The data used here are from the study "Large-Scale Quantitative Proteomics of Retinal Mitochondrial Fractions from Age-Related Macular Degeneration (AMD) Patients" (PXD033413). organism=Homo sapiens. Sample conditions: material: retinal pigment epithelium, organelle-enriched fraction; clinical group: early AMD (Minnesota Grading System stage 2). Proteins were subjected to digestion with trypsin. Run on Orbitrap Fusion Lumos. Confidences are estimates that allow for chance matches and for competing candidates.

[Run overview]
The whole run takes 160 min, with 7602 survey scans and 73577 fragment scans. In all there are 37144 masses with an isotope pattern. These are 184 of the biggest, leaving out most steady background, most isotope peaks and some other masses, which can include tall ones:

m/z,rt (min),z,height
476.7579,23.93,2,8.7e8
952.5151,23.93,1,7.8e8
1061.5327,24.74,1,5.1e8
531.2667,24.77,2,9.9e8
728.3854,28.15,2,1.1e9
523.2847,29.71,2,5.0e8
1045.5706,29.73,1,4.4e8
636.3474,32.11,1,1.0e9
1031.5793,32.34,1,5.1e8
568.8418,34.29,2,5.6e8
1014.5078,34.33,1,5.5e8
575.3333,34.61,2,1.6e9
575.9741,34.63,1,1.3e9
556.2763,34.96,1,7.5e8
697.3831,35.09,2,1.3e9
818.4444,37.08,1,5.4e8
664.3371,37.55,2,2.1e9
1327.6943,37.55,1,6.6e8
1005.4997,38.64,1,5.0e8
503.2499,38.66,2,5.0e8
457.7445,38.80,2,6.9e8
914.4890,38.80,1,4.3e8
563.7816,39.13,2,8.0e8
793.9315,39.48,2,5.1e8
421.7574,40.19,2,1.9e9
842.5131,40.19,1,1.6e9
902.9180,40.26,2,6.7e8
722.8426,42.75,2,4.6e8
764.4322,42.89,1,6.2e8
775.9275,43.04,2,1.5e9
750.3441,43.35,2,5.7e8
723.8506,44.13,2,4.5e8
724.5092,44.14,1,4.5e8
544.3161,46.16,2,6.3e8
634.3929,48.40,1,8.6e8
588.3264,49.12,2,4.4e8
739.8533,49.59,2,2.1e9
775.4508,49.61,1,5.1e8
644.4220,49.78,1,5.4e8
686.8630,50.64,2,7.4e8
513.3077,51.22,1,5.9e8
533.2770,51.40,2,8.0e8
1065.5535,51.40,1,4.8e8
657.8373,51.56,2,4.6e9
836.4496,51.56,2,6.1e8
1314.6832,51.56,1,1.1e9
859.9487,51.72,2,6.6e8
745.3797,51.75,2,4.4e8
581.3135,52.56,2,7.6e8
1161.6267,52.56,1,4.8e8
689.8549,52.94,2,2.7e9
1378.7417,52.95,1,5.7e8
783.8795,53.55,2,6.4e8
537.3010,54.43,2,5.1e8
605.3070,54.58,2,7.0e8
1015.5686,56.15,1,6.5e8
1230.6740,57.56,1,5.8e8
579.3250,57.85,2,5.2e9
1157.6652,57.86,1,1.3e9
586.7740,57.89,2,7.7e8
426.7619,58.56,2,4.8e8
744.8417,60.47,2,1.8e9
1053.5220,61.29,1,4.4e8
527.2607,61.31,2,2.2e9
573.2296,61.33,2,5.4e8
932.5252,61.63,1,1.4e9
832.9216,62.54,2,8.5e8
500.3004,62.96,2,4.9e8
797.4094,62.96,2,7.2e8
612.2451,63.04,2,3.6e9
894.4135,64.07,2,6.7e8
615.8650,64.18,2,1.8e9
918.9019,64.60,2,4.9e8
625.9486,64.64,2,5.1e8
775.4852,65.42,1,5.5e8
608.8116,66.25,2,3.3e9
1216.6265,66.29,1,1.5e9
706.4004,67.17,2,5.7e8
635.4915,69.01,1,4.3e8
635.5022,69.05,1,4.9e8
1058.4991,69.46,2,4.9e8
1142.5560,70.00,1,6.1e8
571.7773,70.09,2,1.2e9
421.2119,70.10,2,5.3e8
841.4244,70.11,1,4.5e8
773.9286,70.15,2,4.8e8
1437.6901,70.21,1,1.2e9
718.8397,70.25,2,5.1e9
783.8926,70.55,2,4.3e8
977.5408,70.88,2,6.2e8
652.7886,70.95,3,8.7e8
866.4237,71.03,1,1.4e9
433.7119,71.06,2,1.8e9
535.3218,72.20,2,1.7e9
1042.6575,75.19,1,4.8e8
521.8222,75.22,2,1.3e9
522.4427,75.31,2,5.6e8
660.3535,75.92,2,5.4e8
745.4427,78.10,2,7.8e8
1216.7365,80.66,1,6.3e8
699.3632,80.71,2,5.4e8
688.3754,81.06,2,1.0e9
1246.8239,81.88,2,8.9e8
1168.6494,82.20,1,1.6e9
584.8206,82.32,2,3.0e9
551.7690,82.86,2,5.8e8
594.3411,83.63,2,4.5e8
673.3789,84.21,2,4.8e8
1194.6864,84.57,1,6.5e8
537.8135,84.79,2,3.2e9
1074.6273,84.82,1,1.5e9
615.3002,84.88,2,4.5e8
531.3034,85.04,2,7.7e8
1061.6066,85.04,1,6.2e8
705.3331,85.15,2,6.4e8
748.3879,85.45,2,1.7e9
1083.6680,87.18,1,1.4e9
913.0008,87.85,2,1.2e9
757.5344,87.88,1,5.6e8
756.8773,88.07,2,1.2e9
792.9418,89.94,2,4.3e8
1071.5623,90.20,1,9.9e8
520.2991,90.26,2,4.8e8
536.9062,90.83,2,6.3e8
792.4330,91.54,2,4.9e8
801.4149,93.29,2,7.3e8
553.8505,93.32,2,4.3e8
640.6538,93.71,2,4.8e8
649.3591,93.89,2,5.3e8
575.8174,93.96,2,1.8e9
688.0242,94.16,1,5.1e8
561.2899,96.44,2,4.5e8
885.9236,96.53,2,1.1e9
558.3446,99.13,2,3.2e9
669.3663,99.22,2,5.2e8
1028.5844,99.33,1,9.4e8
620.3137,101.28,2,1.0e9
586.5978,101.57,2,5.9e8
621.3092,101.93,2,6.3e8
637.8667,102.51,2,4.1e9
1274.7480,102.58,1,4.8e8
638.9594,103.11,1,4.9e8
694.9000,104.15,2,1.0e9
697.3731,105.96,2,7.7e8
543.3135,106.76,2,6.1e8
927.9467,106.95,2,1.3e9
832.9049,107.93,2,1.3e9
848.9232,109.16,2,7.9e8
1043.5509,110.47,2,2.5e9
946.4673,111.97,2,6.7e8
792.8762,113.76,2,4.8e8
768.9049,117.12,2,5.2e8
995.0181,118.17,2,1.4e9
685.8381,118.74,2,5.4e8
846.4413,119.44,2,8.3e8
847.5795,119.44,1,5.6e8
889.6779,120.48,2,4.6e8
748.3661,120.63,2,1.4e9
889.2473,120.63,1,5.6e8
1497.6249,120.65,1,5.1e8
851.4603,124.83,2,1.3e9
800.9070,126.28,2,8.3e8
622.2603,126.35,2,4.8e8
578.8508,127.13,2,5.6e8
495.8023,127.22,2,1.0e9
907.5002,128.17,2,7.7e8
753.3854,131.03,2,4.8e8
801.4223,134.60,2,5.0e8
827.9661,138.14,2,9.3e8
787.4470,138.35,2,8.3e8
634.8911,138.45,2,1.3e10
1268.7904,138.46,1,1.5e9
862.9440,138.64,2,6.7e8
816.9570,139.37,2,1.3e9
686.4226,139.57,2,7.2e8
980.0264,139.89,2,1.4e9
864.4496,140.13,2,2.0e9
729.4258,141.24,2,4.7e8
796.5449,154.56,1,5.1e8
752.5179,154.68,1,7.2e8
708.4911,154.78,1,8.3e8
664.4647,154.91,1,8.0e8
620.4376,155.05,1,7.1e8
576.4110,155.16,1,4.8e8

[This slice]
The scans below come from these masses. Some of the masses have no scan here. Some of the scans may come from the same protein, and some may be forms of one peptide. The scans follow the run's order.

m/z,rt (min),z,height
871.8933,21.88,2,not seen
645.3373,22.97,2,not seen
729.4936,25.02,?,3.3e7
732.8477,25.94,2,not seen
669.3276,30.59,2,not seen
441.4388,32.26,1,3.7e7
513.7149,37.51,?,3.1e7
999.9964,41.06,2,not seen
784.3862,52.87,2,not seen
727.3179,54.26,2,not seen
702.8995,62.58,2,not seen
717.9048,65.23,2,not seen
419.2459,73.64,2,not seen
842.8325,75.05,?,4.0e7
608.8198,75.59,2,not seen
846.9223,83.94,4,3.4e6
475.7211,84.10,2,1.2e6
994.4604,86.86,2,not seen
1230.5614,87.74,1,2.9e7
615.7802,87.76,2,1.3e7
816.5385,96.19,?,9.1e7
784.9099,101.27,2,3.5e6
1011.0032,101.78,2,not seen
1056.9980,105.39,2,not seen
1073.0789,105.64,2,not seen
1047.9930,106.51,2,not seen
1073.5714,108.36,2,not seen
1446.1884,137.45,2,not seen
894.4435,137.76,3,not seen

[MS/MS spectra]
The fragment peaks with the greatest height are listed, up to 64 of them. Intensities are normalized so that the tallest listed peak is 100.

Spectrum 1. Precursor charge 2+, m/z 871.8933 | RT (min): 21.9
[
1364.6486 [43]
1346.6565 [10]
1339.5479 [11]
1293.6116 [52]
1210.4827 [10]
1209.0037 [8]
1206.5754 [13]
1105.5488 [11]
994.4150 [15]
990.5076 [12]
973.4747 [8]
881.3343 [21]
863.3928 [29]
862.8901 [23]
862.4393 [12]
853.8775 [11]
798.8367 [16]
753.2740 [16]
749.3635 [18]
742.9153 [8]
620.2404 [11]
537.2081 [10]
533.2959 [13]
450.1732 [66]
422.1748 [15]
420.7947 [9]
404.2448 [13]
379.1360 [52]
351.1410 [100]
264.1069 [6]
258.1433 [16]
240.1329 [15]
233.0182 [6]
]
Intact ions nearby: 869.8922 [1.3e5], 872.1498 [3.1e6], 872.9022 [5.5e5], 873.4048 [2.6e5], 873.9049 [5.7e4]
Assigned peaks:
404.2448: y(3)
533.2959: y(4)
749.3635: y(6)
862.4393: y(7)
990.5076: y(8)
1105.5488: y(9)
1206.5754: y(10)
1293.6116: y(11)
1364.6486: y(12)
379.1360: b(4)
450.1732: b(5)
537.2081: b(6)
753.2740: b(8)
881.3343: b(9)
994.4150: b(10)
1210.4827: b(12)
1339.5479: b(13)
798.8367: b(15)++
258.1433: y(2)-H2O
973.4747: y(8)-NH3
1346.6565: y(12)-H2O
620.2404: b(7)-H2O
351.1410: a(4)
422.1748: a(5)
862.8901: parent-H2O++
863.3928: parent-NH3++
Top hit: SN[Ammonia-loss]GHASTDQLSEEKEK
Confidence: 0.70

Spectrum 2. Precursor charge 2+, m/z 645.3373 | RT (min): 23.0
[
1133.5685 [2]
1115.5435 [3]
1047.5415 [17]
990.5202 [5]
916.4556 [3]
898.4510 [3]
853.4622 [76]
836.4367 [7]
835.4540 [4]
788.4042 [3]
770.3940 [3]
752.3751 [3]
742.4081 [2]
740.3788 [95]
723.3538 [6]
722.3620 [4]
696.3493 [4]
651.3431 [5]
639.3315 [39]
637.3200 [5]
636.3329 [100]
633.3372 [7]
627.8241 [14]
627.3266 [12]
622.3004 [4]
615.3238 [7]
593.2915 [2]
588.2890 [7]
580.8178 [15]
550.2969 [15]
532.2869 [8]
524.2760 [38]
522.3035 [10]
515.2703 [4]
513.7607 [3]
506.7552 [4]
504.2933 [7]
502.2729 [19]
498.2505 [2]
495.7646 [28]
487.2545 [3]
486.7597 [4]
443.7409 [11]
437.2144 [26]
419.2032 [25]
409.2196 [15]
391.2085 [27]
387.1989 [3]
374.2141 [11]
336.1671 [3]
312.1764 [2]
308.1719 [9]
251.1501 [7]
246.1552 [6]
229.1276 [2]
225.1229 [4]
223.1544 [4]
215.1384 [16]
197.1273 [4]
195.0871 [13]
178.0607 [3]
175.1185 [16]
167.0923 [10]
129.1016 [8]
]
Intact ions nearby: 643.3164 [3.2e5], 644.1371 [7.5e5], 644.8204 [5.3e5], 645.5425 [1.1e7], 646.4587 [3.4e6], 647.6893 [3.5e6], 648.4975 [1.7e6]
Assigned peaks:
175.1185: y(1)
246.1552: y(2)
374.2141: y(3)
502.2729: y(4)
639.3315: y(5)
740.3788: y(6)
853.4622: y(7)
990.5202: y(8)
495.7646: y(8)++
1047.5415: y(9)
524.2760: y(9)++
580.8178: y(10)++
437.2144: b(4)
550.2969: b(5)
651.3431: b(6)
788.4042: b(7)
916.4556: b(8)
229.1276: y(2)-NH3
622.3004: y(5)-NH3
722.3620: y(6)-H2O
723.3538: y(6)-NH3
835.4540: y(7)-H2O
836.4367: y(7)-NH3
486.7597: y(8)-H2O++
487.2545: y(8)-NH3++
515.2703: y(9)-H2O++
225.1229: b(2)-H2O
419.2032: b(4)-H2O
532.2869: b(5)-H2O
633.3372: b(6)-H2O
770.3940: b(7)-H2O
898.4510: b(8)-H2O
513.7607: b(9)-H2O++
215.1384: a(2)
409.2196: a(4)
522.3035: a(5)
636.3329: parent-H2O++
167.0923: int. GH-CO
195.0871: int. GH
223.1544: int. HL-CO
251.1501: int. HL
308.1719: int. LGH
Top hit: ELGHLTHQQAR
Confidence: 0.99

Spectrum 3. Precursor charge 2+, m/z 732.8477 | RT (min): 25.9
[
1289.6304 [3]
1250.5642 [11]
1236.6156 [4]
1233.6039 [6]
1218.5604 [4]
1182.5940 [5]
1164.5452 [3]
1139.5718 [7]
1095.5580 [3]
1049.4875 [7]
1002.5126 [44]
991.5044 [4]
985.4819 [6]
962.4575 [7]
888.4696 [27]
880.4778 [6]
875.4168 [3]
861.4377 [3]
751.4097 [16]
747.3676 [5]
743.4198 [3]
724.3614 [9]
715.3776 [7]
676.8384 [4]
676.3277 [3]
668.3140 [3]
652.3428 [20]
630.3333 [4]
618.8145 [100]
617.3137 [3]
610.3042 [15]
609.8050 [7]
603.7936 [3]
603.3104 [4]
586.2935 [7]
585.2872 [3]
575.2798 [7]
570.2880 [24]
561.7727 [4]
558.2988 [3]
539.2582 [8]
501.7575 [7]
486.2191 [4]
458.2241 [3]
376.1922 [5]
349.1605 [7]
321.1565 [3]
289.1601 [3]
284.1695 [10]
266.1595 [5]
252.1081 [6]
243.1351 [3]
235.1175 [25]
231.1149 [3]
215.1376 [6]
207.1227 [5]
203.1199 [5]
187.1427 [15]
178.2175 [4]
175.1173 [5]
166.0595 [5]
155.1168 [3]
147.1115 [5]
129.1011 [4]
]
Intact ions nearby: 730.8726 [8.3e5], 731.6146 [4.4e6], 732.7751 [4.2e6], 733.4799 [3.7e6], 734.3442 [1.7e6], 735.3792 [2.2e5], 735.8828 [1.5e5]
Assigned peaks:
175.1173: y(1)
289.1601: y(2)
747.3676: y(6)
875.4168: y(7)
962.4575: y(8)
1049.4875: y(9)
1250.5642: y(11)
215.1376: b(2)
486.2191: b(5)-NH3
187.1427: a(2)
Top hit: TLSNSSQSELENR
Confidence: 0.90
Probably co-isolated: LDPHNHVLYSNR/2 at m/z 732.87, with y(3) 376.1922, y(4) 539.2582, y(5) 652.3428, y(6) 751.4097, y(7) 888.4696, y(8) 1002.5126, y(9) 1139.5718, y(10) 1236.6156

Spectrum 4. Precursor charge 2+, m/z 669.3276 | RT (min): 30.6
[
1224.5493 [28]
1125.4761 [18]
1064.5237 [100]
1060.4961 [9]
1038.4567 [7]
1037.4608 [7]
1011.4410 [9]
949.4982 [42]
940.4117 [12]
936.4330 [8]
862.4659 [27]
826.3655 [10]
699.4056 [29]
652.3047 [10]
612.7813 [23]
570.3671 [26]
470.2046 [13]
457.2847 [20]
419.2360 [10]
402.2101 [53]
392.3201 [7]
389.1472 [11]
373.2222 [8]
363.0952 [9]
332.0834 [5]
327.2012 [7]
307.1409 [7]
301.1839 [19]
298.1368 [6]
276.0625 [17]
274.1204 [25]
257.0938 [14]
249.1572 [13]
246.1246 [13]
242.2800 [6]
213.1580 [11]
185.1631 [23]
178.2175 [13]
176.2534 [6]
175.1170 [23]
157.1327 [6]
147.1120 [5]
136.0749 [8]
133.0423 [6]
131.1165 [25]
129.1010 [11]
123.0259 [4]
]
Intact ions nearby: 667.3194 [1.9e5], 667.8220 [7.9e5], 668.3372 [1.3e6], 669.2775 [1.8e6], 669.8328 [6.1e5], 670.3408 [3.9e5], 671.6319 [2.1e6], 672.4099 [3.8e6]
Assigned peaks:
147.1120: y(1)
301.1839: y(3)
457.2847: y(4)
570.3671: y(5)
699.4056: y(6)
862.4659: y(7)
949.4982: y(8)
1064.5237: y(9)
1224.5493: y(10)
612.7813: y(10)++
274.1204: b(2)
389.1472: b(3)
1037.4608: b(8)
129.1010: y(1)-H2O
246.1246: a(2)
276.0625: int. C[Carbamidomethyl]D
363.0952: int. C[Carbamidomethyl]DS
133.0423: Imm-C(cam)
136.0749: Imm-Y
1038.4567: b(8) iso1
Top hit: LC[Carbamidomethyl]DSYEIRPGK
Confidence: 0.99

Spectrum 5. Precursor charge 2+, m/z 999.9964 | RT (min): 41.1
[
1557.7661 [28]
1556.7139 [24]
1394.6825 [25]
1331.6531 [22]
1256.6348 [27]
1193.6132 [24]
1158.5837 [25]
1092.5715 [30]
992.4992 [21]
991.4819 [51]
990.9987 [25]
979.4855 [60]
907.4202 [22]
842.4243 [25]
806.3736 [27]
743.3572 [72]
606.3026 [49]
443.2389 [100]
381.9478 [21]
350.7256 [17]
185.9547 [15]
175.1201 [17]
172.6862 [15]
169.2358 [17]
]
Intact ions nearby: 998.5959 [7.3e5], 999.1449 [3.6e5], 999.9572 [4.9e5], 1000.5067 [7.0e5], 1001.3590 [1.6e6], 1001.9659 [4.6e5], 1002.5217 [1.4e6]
Assigned peaks:
175.1201: y(1)
443.2389: y(4)
606.3026: y(5)
743.3572: y(6)
842.4243: y(7)
979.4855: y(8)
1092.5715: y(9)
1193.6132: y(10)
806.3736: b(8)
907.4202: b(9)
1256.6348: b(12)
990.9987: parent-H2O++
991.4819: parent-NH3++
Top hit: [Gln->pyro-Glu]-QLTANTGHTIHVHYPGNR
Confidence: 0.90

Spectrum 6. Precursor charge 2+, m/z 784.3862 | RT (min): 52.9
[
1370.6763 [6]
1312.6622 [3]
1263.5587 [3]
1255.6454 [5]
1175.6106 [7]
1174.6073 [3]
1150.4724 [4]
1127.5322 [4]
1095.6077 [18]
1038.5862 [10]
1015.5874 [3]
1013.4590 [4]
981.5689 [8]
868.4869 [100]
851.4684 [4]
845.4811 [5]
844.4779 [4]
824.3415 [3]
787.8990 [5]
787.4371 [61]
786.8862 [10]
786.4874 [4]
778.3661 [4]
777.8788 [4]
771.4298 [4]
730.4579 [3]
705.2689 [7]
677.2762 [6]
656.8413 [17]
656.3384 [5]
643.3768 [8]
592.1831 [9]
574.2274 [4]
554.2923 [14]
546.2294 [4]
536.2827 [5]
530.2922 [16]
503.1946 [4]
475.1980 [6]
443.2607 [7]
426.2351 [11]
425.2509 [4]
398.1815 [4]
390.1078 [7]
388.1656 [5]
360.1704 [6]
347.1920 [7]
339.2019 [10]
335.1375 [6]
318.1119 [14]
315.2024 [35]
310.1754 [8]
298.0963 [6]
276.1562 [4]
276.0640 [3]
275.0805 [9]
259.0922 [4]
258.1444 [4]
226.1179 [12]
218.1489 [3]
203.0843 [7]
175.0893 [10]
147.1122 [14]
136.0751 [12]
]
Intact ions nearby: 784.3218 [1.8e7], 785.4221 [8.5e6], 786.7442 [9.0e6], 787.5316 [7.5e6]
Assigned peaks: no ion series assigned
Top hit: none found

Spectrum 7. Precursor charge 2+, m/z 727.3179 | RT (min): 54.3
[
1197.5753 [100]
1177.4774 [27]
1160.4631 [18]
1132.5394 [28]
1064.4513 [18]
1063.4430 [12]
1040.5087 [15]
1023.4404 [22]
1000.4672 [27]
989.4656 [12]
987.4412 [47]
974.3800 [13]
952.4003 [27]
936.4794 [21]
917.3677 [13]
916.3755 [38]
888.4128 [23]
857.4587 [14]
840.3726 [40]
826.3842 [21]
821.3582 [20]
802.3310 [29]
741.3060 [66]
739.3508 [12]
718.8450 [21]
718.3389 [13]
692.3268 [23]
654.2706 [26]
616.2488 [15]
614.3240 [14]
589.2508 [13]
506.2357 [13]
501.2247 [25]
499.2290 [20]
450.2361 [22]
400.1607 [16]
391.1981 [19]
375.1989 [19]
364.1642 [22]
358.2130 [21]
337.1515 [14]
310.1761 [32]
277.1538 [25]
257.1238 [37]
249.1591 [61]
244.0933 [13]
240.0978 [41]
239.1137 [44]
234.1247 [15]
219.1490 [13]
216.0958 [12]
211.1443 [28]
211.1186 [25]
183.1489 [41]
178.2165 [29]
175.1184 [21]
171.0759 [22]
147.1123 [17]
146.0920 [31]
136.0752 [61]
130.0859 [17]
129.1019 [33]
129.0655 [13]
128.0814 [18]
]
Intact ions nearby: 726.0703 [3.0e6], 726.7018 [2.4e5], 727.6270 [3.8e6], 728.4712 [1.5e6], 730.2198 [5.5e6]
Assigned peaks:
147.1123: y(1)
364.1642: y(3)
501.2247: y(4)
616.2488: y(5)
802.3310: y(6)
916.3755: y(7)
1063.4430: y(8)
1177.4774: y(9)
589.2508: y(9)++
277.1538: b(2)
391.1981: b(3)
654.2706: b(10)++
129.1019: y(1)-H2O
130.0859: y(1)-NH3
1160.4631: y(9)-NH3
821.3582: b(6)-NH3
249.1591: a(2)
136.0752: Imm-Y
Top hit: LYNFNWDHC[Carbamidomethyl]GK
Confidence: 0.99
Probably co-isolated: QQPLFVSGGDDYK/2 at m/z 727.35, with b(2) 257.1238, y(2) 310.1761, y(7) 741.3060, y(8) 840.3726, b(8) 857.4587, y(9) 987.4412, y(11) 1197.5753

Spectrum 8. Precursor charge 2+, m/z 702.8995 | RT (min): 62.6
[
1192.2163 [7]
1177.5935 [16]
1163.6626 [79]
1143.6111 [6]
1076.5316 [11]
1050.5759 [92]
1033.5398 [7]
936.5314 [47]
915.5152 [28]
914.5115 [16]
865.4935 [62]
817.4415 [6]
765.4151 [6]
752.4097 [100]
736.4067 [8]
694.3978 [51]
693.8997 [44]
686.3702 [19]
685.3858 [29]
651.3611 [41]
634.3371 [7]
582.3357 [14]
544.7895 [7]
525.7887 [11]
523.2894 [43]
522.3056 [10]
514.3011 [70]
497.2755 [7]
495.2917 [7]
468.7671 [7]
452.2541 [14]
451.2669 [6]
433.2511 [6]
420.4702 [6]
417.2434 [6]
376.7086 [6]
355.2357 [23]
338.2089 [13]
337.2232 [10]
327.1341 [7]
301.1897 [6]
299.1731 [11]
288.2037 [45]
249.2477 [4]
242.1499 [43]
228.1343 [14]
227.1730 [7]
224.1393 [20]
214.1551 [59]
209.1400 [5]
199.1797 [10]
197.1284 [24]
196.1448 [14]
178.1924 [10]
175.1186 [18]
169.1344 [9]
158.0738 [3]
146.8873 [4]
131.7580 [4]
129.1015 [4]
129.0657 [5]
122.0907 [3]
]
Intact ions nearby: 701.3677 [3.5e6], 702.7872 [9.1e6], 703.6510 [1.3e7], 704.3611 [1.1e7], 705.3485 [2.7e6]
Assigned peaks:
175.1186: y(1)
288.2037: y(2)
417.2434: y(3)
514.3011: y(4)
651.3611: y(5)
752.4097: y(6)
376.7086: y(6)++
865.4935: y(7)
433.2511: y(7)++
936.5314: y(8)
468.7671: y(8)++
1050.5759: y(9)
525.7887: y(9)++
1163.6626: y(10)
582.3357: y(10)++
242.1499: b(2)
355.2357: b(3)
497.2755: y(4)-NH3
634.3371: y(5)-NH3
1033.5398: y(9)-NH3
224.1393: b(2)-H2O
337.2232: b(3)-H2O
338.2089: b(3)-NH3
451.2669: b(4)-H2O
452.2541: b(4)-NH3
522.3056: b(5)-H2O
523.2894: b(5)-NH3
214.1551: a(2)
693.8997: parent-H2O++
694.3978: parent-NH3++
228.1343: int. LN
299.1731: int. LNA
Top hit: QLLNAITHPEIR
Confidence: 0.99

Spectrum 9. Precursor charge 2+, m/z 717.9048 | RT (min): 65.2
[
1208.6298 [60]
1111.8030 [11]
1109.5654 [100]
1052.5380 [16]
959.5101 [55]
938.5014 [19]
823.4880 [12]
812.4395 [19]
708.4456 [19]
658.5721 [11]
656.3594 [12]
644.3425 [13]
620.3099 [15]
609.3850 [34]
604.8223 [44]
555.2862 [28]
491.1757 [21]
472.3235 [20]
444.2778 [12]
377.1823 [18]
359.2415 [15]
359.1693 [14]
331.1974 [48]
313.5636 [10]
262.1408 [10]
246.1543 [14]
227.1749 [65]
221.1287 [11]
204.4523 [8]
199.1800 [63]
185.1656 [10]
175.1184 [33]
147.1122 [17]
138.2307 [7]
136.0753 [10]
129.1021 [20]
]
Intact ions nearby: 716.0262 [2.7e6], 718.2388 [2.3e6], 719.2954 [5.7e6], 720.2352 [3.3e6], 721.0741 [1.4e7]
Assigned peaks:
175.1184: y(1)
246.1543: y(2)
359.2415: y(3)
472.3235: y(4)
609.3850: y(5)
708.4456: y(6)
823.4880: y(7)
938.5014: y(8)
1052.5380: y(9)
1109.5654: y(10)
555.2862: y(10)++
1208.6298: y(11)
604.8223: y(11)++
227.1749: b(2)
199.1800: a(2)
Top hit: LLVGNDDVHIIAR
Confidence: 0.99

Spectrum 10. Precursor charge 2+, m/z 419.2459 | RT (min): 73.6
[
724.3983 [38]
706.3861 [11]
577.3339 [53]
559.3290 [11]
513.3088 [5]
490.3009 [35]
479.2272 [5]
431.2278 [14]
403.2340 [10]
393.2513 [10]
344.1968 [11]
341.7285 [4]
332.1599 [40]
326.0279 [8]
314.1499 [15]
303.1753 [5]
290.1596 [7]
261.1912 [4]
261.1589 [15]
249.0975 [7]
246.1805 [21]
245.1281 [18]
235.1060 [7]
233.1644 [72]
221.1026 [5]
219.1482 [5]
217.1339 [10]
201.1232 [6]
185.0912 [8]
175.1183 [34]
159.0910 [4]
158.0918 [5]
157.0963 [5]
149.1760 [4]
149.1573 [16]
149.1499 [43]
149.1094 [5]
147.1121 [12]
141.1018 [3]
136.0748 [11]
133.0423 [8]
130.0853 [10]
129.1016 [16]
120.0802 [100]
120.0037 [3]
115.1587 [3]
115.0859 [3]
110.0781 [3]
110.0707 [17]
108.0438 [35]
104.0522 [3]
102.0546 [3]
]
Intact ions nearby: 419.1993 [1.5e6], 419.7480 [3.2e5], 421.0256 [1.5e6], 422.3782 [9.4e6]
Assigned peaks:
147.1121: y(1)
246.1805: y(2)
393.2513: y(3)
490.3009: y(4)
577.3339: y(5)
724.3983: y(6)
261.1589: b(2)
129.1016: y(1)-H2O
130.0853: y(1)-NH3
559.3290: y(5)-H2O
706.3861: y(6)-H2O
233.1644: a(2)
157.0963: int. SP-CO
185.0912: int. SP
217.1339: int. PF-CO
235.1060: int. FS
245.1281: int. PF
314.1499: int. FSP-H2O
332.1599: int. FSP
344.1968: int. PFV
431.2278: int. SPFV
479.2272: int. FSPF
120.0802: Imm-F
Top hit: LFSPFVK
Confidence: 0.99

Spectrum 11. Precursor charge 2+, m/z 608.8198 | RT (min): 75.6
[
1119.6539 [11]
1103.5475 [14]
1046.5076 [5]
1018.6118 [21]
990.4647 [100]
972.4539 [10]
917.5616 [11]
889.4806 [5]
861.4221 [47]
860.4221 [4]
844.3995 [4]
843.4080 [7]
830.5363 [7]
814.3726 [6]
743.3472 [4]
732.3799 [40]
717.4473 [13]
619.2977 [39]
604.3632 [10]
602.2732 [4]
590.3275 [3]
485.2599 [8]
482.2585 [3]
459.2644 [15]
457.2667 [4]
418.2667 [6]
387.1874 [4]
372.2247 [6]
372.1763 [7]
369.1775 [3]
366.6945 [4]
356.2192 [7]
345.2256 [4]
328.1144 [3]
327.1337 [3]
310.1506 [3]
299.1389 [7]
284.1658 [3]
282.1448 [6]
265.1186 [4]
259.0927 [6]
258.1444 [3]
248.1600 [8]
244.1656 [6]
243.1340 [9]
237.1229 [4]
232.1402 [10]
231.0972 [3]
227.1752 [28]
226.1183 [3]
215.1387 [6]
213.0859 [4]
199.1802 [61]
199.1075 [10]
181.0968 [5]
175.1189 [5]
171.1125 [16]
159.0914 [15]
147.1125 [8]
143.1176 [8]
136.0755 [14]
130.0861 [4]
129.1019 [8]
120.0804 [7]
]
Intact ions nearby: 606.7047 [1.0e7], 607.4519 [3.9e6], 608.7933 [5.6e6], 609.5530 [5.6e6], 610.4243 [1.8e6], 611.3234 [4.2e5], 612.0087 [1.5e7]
Assigned peaks:
175.1189: y(1)
232.1402: y(2)
345.2256: y(3)
459.2644: y(4)
619.2977: y(5)
310.1506: y(5)++
732.3799: y(6)
366.6945: y(6)++
861.4221: y(7)
990.4647: y(8)
1103.5475: y(9)
227.1752: b(2)
356.2192: b(3)
485.2599: b(4)
602.2732: y(5)-NH3
843.4080: y(7)-H2O
844.3995: y(7)-NH3
972.4539: y(8)-H2O
199.1802: a(2)
457.2667: a(4)
143.1176: int. LG-CO
171.1125: int. LG
215.1387: int. LE-CO
231.0972: int. EE-CO
243.1340: int. LE
259.0927: int. EE
372.1763: int. LEE
Top hit: LLEEIC[Carbamidomethyl]NLGR
Confidence: 0.99

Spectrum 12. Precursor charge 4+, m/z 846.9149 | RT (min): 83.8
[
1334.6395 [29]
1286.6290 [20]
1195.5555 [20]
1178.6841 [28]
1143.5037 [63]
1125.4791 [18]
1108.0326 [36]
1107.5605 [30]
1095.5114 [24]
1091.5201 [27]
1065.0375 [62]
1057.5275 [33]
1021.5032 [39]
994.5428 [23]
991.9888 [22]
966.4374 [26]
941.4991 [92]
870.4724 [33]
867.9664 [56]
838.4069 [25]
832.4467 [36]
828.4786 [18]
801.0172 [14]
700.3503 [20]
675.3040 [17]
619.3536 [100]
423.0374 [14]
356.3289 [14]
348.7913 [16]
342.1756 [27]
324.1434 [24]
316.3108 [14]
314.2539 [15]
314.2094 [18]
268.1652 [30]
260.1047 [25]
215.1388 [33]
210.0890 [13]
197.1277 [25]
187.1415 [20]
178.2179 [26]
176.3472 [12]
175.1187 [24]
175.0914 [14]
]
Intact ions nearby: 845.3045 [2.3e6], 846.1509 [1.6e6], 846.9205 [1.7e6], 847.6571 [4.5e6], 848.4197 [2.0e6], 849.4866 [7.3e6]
Assigned peaks:
994.5428: y(8)
1178.6841: y(10)
832.4467: y(14)++
867.9664: y(15)++
941.4991: y(16)++
1021.5032: y(17)++
1065.0375: y(18)++
1286.6290: y(22)++
1057.5275: y(28)+++
215.1388: b(2)
1143.5037: b(11)
314.2094: y(3)-NH3
197.1277: b(2)-H2O
268.1652: b(3)-H2O
1125.4791: b(11)-H2O
187.1415: a(2)
Top hit: LTAMATHSESNLSC[Carbamidomethyl]FAQEDIAIC[Carbamidomethyl]RPHLAIK
Confidence: 0.90

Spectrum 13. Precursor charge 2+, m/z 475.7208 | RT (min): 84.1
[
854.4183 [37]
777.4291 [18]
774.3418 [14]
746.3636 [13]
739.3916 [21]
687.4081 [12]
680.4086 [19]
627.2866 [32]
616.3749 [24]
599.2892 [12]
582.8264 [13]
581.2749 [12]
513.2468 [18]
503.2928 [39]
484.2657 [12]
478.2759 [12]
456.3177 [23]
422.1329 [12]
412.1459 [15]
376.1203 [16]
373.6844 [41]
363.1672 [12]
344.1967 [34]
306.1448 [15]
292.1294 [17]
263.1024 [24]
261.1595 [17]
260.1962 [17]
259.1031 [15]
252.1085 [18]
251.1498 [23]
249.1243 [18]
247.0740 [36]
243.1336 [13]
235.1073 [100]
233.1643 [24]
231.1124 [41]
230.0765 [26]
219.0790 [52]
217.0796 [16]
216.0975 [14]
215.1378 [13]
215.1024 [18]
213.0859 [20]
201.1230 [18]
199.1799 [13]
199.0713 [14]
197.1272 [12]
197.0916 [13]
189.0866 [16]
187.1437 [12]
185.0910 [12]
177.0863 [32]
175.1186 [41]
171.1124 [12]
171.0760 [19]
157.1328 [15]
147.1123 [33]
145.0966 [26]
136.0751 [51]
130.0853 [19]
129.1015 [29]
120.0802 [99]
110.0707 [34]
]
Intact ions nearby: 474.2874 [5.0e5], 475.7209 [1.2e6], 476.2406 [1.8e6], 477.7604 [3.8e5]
Assigned peaks:
177.0863: y(2)
263.1024: b(2)
513.2468: b(4)
627.2866: b(5)
306.1448: y(3)-H2O
235.1073: a(2)
599.2892: a(5)
110.0707: Imm-H
120.0802: Imm-F
Top hit: DFLHNFSA
Confidence: 0.95

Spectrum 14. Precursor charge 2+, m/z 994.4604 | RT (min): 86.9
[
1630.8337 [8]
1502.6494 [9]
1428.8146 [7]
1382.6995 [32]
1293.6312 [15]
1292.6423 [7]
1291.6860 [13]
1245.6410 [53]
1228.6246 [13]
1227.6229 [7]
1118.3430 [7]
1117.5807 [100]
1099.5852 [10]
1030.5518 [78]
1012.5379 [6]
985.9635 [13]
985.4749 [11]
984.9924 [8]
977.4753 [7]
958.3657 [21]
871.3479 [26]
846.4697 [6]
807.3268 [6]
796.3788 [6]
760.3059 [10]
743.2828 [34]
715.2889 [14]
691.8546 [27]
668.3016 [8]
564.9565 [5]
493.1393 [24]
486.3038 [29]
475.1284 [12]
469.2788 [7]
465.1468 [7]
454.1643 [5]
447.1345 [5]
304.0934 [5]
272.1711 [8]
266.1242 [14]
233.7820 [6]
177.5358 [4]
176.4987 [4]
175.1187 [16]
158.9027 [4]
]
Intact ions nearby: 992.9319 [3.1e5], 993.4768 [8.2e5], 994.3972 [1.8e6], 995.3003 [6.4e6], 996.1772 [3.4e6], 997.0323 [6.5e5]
Assigned peaks:
175.1187: y(1)
486.3038: y(4)
846.4697: y(8)
1030.5518: y(10)
1117.5807: y(11)
1245.6410: y(12)
1382.6995: y(13)
691.8546: y(13)++
493.1393: b(4)
743.2828: b(6)
871.3479: b(7)
958.3657: b(8)
469.2788: y(4)-NH3
1012.5379: y(10)-H2O
1099.5852: y(11)-H2O
1227.6229: y(12)-H2O
1228.6246: y(12)-NH3
475.1284: b(4)-H2O
465.1468: a(4)
715.2889: a(6)
266.1242: int. HQ
Top hit: C[Pyro-carbamidomethyl]DSFLHQSPSSSSVPTLR
Confidence: 0.35

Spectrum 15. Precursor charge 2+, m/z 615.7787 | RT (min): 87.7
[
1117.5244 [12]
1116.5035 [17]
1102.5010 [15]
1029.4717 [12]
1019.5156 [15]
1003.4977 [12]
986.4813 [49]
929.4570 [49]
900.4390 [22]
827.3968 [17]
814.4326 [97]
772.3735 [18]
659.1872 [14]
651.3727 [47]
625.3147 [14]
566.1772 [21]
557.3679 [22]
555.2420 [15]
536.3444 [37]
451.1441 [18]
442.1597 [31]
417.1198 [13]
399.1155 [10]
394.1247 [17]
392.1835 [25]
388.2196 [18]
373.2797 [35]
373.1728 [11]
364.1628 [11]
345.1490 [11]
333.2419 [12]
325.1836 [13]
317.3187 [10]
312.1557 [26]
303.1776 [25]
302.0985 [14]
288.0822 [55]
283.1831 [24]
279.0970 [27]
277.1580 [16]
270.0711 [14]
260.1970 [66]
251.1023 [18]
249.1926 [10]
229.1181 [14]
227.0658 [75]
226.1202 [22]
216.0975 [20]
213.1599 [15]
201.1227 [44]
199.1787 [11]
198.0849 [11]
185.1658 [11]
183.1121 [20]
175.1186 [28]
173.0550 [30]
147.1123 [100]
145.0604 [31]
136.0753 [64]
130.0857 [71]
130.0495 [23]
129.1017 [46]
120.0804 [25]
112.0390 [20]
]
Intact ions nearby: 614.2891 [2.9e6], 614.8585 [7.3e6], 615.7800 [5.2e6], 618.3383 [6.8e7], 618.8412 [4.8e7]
Assigned peaks:
147.1123: y(1)
260.1970: y(2)
373.2797: y(3)
536.3444: y(4)
651.3727: y(5)
814.4326: y(6)
929.4570: y(7)
986.4813: y(8)
130.0495: b(1)
302.0985: b(3)
417.1198: b(4)
129.1017: y(1)-H2O
130.0857: y(1)-NH3
227.0658: b(2)-H2O
399.1155: b(4)-H2O
145.0604: int. DG-CO
173.0550: int. DG
251.1023: int. DY-CO
279.0970: int. DY
288.0822: int. DGD
392.1835: int. DYL
394.1247: int. DYD
442.1597: int. YDY
451.1441: int. DGDY
555.2420: int. YDYL
136.0753: Imm-Y
Top hit: [Acetyl]-SDGDYDYLIK
Confidence: 0.99

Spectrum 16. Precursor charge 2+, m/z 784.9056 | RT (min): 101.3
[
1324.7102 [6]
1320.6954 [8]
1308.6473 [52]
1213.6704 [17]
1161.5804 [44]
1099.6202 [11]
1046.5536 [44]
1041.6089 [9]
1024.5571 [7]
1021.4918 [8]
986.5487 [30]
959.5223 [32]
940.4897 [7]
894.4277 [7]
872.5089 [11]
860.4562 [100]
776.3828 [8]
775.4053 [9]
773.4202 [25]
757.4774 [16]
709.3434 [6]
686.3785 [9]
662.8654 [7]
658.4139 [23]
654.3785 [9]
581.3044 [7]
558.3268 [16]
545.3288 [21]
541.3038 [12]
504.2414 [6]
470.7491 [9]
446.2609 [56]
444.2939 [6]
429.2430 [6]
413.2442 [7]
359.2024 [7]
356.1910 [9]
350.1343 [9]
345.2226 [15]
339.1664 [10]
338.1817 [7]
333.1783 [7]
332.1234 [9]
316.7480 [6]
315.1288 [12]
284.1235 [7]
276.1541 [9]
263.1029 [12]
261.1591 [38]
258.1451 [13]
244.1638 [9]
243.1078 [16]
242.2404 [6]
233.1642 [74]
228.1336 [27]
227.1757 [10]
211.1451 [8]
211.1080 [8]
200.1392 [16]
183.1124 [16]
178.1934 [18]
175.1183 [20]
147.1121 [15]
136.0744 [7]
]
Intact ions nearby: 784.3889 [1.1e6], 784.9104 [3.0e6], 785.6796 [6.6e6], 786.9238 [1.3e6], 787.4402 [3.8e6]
Assigned peaks:
175.1183: y(1)
345.2226: y(3)
444.2939: y(4)
558.3268: y(5)
773.4202: y(7)
860.4562: y(8)
959.5223: y(9)
1046.5536: y(10)
1161.5804: y(11)
1308.6473: y(12)
261.1591: b(2)
709.3434: b(6)
541.3038: y(5)-NH3
233.1642: a(2)
776.3828: parent-NH3++
243.1078: int. QN
263.1029: int. FD
332.1234: int. FDS-H2O
350.1343: int. FDS
Top hit: FLFDSVSSQNVGLR
Confidence: 0.99
Probably co-isolated: LNQNLNDVLVGLEK/2 at m/z 784.93, with y(1) 147.1121, b(2) 228.1336, y(2) 276.1541, b(3) 356.1910, y(4) 446.2609, y(5) 545.3288, y(6) 658.4139, y(7) 757.4774, y(8) 872.5089, y(9) 986.5487, y(11) 1213.6704

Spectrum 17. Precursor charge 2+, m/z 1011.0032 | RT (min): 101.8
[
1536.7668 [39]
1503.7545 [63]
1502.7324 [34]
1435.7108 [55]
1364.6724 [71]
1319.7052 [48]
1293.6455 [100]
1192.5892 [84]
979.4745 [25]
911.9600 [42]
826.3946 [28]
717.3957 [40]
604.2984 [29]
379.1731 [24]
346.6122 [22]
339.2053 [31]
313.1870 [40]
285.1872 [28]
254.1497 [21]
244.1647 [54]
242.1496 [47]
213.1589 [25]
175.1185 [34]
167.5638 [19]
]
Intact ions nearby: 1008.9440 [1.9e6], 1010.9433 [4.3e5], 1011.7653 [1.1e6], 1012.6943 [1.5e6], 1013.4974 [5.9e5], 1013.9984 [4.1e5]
Assigned peaks: no ion series assigned
Top hit: no peptide assigned
Some peaks fit a peptide that may have been co-isolated: GTGGVDTAATGGVFDISNLDR/2 at m/z 1011.99, with y(1) 175.1185, y(11) 1192.5892, y(12) 1293.6455, y(13) 1364.6724, y(14) 1435.7108, y(15) 1536.7668

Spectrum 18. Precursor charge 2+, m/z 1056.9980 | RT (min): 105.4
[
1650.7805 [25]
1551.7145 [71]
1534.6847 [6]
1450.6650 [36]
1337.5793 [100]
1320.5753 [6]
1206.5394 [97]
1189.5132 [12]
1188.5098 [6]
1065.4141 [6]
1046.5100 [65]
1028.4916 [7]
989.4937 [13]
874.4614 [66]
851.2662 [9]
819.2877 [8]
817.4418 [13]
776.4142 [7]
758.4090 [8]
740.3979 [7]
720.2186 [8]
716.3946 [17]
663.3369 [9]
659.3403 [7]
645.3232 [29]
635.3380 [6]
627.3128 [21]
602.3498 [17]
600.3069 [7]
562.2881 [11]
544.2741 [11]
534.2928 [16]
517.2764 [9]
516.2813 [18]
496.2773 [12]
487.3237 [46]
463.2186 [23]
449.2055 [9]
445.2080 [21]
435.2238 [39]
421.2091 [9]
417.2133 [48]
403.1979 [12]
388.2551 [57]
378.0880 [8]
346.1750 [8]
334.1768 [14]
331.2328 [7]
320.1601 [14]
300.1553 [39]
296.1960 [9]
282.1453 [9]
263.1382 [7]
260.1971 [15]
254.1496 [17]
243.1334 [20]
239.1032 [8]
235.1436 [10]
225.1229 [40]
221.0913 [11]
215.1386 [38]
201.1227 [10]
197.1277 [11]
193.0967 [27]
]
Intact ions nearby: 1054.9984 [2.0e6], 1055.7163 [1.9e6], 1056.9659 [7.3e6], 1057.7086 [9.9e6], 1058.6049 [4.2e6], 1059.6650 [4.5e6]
Assigned peaks:
260.1971: y(2)
331.2328: y(3)
388.2551: y(4)
487.3237: y(5)
602.3498: y(6)
716.3946: y(7)
817.4418: y(8)
874.4614: y(9)
989.4937: y(10)
1046.5100: y(11)
1206.5394: y(12)
1337.5793: y(13)
1450.6650: y(14)
1551.7145: y(15)
1650.7805: y(16)
243.1334: b(2)
300.1553: b(3)
463.2186: b(4)
562.2881: b(5)
663.3369: b(6)
776.4142: b(7)
1028.4916: y(11)-H2O
1189.5132: y(12)-NH3
1534.6847: y(15)-NH3
225.1229: b(2)-H2O
282.1453: b(3)-H2O
445.2080: b(4)-H2O
544.2741: b(5)-H2O
645.3232: b(6)-H2O
758.4090: b(7)-H2O
215.1386: a(2)
435.2238: a(4)
534.2928: a(5)
635.3380: a(6)
193.0967: int. GY-CO
201.1227: int. VT
221.0913: int. GY
235.1436: int. YV-CO
263.1382: int. YV
320.1601: int. GYV
334.1768: int. LGY
421.2091: int. GYVT
Top hit: ELGYVTLMC[Carbamidomethyl]GDGTNDVGALK
Confidence: 0.99

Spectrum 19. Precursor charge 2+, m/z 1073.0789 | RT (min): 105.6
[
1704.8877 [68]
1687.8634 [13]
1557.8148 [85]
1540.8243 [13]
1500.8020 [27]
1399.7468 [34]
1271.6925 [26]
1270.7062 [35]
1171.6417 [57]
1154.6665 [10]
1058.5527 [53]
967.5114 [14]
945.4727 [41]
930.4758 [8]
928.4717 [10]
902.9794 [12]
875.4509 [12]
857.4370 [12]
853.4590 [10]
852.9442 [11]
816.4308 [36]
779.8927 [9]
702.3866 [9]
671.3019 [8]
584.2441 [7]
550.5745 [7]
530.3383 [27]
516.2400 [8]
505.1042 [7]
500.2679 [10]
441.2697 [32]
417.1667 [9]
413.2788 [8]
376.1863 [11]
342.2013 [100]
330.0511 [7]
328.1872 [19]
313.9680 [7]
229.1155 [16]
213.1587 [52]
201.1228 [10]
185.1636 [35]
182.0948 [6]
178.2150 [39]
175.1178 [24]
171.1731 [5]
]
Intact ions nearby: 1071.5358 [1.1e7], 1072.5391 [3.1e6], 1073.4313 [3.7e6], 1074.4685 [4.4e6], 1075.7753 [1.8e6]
Assigned peaks:
530.3383: y(4)
702.3866: y(6)
816.4308: y(7)
945.4727: y(8)
1058.5527: y(9)
1171.6417: y(10)
1270.7062: y(11)
1399.7468: y(12)
1557.8148: y(14)
1704.8877: y(15)
852.9442: y(15)++
213.1587: b(2)
342.2013: b(3)
441.2697: b(4)
875.4509: b(8)
1500.8020: b(14)
1687.8634: y(15)-NH3
857.4370: b(8)-H2O
185.1636: a(2)
201.1228: int. VE-CO
229.1155: int. VE
328.1872: int. VEV
376.1863: int. EVF
Top hit: IVEVFGTEVLLENGDINRK
Confidence: 0.99

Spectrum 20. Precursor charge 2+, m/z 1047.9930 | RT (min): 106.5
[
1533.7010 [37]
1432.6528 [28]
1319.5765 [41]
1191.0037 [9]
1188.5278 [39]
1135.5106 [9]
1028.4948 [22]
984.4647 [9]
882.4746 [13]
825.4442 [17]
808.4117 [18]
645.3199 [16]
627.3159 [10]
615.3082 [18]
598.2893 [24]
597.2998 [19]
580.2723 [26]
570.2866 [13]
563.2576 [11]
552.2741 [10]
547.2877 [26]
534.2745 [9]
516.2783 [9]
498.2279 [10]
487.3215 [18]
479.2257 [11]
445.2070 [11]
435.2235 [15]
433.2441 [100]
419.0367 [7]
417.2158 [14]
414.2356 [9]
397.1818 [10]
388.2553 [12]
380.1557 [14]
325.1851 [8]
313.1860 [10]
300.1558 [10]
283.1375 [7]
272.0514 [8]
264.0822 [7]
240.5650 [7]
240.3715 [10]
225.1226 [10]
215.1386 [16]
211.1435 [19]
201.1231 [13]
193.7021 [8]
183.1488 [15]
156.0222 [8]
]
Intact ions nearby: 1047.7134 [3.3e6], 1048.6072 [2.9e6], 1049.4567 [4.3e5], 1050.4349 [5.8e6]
Assigned peaks:
388.2553: y(4)
487.3215: y(5)
1028.4948: y(11)
1188.5278: y(12)
1319.5765: y(13)
1432.6528: y(14)
1533.7010: y(15)
300.1558: b(3)
225.1226: b(2)-H2O
445.2070: b(4)-H2O
645.3199: b(6)-H2O
215.1386: a(2)
433.2441: int. LGYV
Top hit: ELGYVTLMC[Carbamidomethyl]GD[Dehydrated]GTNDVGALK
Confidence: 0.15
Lower-ranked matches: ELGYVTLMC[Carbamidomethyl]GDGTND[Dehydrated]VGALK [0.15]; ELGYVTLMC[Carbamidomethyl]GDGT[Dehydrated]NDVGALK [0.05]
The doubt is over which residue is modified.

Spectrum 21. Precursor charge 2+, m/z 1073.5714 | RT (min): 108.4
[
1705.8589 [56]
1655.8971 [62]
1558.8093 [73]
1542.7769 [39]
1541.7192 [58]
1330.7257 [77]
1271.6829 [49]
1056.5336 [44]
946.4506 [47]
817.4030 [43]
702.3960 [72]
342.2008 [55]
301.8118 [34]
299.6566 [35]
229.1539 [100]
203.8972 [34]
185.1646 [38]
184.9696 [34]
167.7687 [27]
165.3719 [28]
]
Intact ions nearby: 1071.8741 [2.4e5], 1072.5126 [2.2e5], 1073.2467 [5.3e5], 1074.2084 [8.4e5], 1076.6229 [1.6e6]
Compared with scan 19, this peptide measures about 0.99 Da heavier. Shared peaks include scan 19's b(3) and y(6). Moved by the same mass: that scan's y(7) to 817.4030, y(8) to 946.4506, y(11) to 1271.6829, y(14) to 1558.8093, y(15) to 1705.8589.
Assigned peaks:
702.3960: y(6)
817.4030: y(7)
946.4506: y(8)
1271.6829: y(11)
1558.8093: y(14)
1705.8589: y(15)
342.2008: b(3)
185.1646: a(2)
Top hit: IVEVFGTEVLLEN[Deamidated]GDINRK
Confidence: 0.85

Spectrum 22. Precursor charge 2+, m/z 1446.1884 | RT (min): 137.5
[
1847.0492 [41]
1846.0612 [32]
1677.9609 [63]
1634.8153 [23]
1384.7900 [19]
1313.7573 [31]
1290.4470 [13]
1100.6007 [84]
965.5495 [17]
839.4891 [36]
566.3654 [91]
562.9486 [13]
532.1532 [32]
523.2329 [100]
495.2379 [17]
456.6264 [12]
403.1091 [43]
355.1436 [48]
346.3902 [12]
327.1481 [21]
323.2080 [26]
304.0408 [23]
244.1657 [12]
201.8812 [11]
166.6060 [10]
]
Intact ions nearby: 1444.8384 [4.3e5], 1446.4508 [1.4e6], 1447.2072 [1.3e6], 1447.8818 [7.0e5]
Assigned peaks:
244.1657: y(2)
566.3654: y(5)
1313.7573: y(12)
1384.7900: y(13)
1677.9609: y(16)
839.4891: y(16)++
1846.0612: y(18)
1100.6007: y(21)++
304.0408: b(2)
403.1091: b(3)
532.1532: b(4)
323.2080: int. PPK
355.1436: int. C[Carbamidomethyl]PP
523.2329: int. PPC[Carbamidomethyl]PA
1847.0492: y(18) iso1
Top hit: C[Pyro-carbamidomethyl]C[Carbamidomethyl]VEC[Carbamidomethyl]PPC[Carbamidomethyl]PAPPVAGPSVFLFPPKPK
Confidence: 0.40

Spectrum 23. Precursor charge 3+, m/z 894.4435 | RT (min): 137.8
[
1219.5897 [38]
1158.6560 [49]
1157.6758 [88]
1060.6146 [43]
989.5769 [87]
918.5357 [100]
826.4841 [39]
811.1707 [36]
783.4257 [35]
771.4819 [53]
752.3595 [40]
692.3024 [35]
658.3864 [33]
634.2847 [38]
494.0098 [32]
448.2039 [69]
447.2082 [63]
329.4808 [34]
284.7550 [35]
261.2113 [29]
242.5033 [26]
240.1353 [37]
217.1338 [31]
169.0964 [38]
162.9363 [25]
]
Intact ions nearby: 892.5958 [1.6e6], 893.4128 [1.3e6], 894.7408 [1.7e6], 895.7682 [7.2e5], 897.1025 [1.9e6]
Assigned peaks:
658.3864: y(6)
771.4819: y(7)
918.5357: y(8)
989.5769: y(9)
1060.6146: y(10)
1157.6758: y(11)
217.1338: a(2)
240.1353: int. PAA
Top hit: FPSSLTSSLC[Carbamidomethyl]TDNNPAAFLVNQAVK
Confidence: 0.90

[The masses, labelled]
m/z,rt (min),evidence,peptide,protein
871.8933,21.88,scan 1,SN[Ammonia-loss]GHASTDQLSEEKEK (uncertain),"RAB27A, if the peptide is right"
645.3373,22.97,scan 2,ELGHLTHQQAR,ATP13A1
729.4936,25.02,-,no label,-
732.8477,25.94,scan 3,TLSNSSQSELENR,GOLGA5
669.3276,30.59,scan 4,LC[Carbamidomethyl]DSYEIRPGK,HNRNPR
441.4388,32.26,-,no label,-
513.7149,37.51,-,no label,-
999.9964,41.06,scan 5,[Gln->pyro-Glu]-QLTANTGHTIHVHYPGNR,HUWE1
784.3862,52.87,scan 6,no label,-
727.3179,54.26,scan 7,LYNFNWDHC[Carbamidomethyl]GK,FOLR2 (or a close relative)
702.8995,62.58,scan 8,QLLNAITHPEIR,DCAKD
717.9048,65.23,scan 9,LLVGNDDVHIIAR,HUWE1
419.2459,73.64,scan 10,LFSPFVK,RDH12
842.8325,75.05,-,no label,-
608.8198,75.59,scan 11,LLEEIC[Carbamidomethyl]NLGR,HUWE1
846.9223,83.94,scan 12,LTAMATHSESNLSC[Carbamidomethyl]FAQEDIAIC[Carbamidomethyl]RPHLAIK,EPB42
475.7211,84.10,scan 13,DFLHNFSA,GDPD1
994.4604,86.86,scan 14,C[Pyro-carbamidomethyl]DSFLHQSPSSSSVPTLR (only a guess),"MACF1, if the peptide is right"
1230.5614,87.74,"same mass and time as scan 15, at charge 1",[Acetyl]-SDGDYDYLIK,RAB27A
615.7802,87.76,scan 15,[Acetyl]-SDGDYDYLIK,RAB27A
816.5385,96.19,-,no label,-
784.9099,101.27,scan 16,FLFDSVSSQNVGLR,IPO5
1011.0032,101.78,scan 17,no label,-
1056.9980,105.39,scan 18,ELGYVTLMC[Carbamidomethyl]GDGTNDVGALK,ATP13A1
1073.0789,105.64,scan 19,IVEVFGTEVLLENGDINRK,DCAKD
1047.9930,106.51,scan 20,ELGYVTLMC[Carbamidomethyl]GD[Dehydrated]GTNDVGALK (only a guess),"ATP13A1, if the peptide is right"
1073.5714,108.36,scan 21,IVEVFGTEVLLEN[Deamidated]GDINRK,DCAKD
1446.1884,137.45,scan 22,C[Pyro-carbamidomethyl]C[Carbamidomethyl]VEC[Carbamidomethyl]PPC[Carbamidomethyl]PAPPVAGPSVFLFPPKPK (only a guess),"IGHG2, if the peptide is right"
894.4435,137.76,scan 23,FPSSLTSSLC[Carbamidomethyl]TDNNPAAFLVNQAVK,TCTN1

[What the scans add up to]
- Scans 2 and 18: 2 peptides of Endoplasmic reticulum transmembrane helix translocase (ATP13A1, Q9HD20). These scans cover residues 692-702 and 854-873 of its 1204 residues. Scan 20 may belong here too.
- Scans 5, 9 and 11: 3 peptides of E3 ubiquitin-protein ligase HUWE1 (HUWE1, Q7Z6Z7). These scans cover residues 684-693, 2552-2569 and 2606-2618 of its 4374 residues.
- Scans 8, 19 and 21: 2 peptides of Dephospho-CoA kinase domain-containing protein (DCAKD, Q8WVC6). These scans cover residues 49-67 and 81-92 of its 231 residues.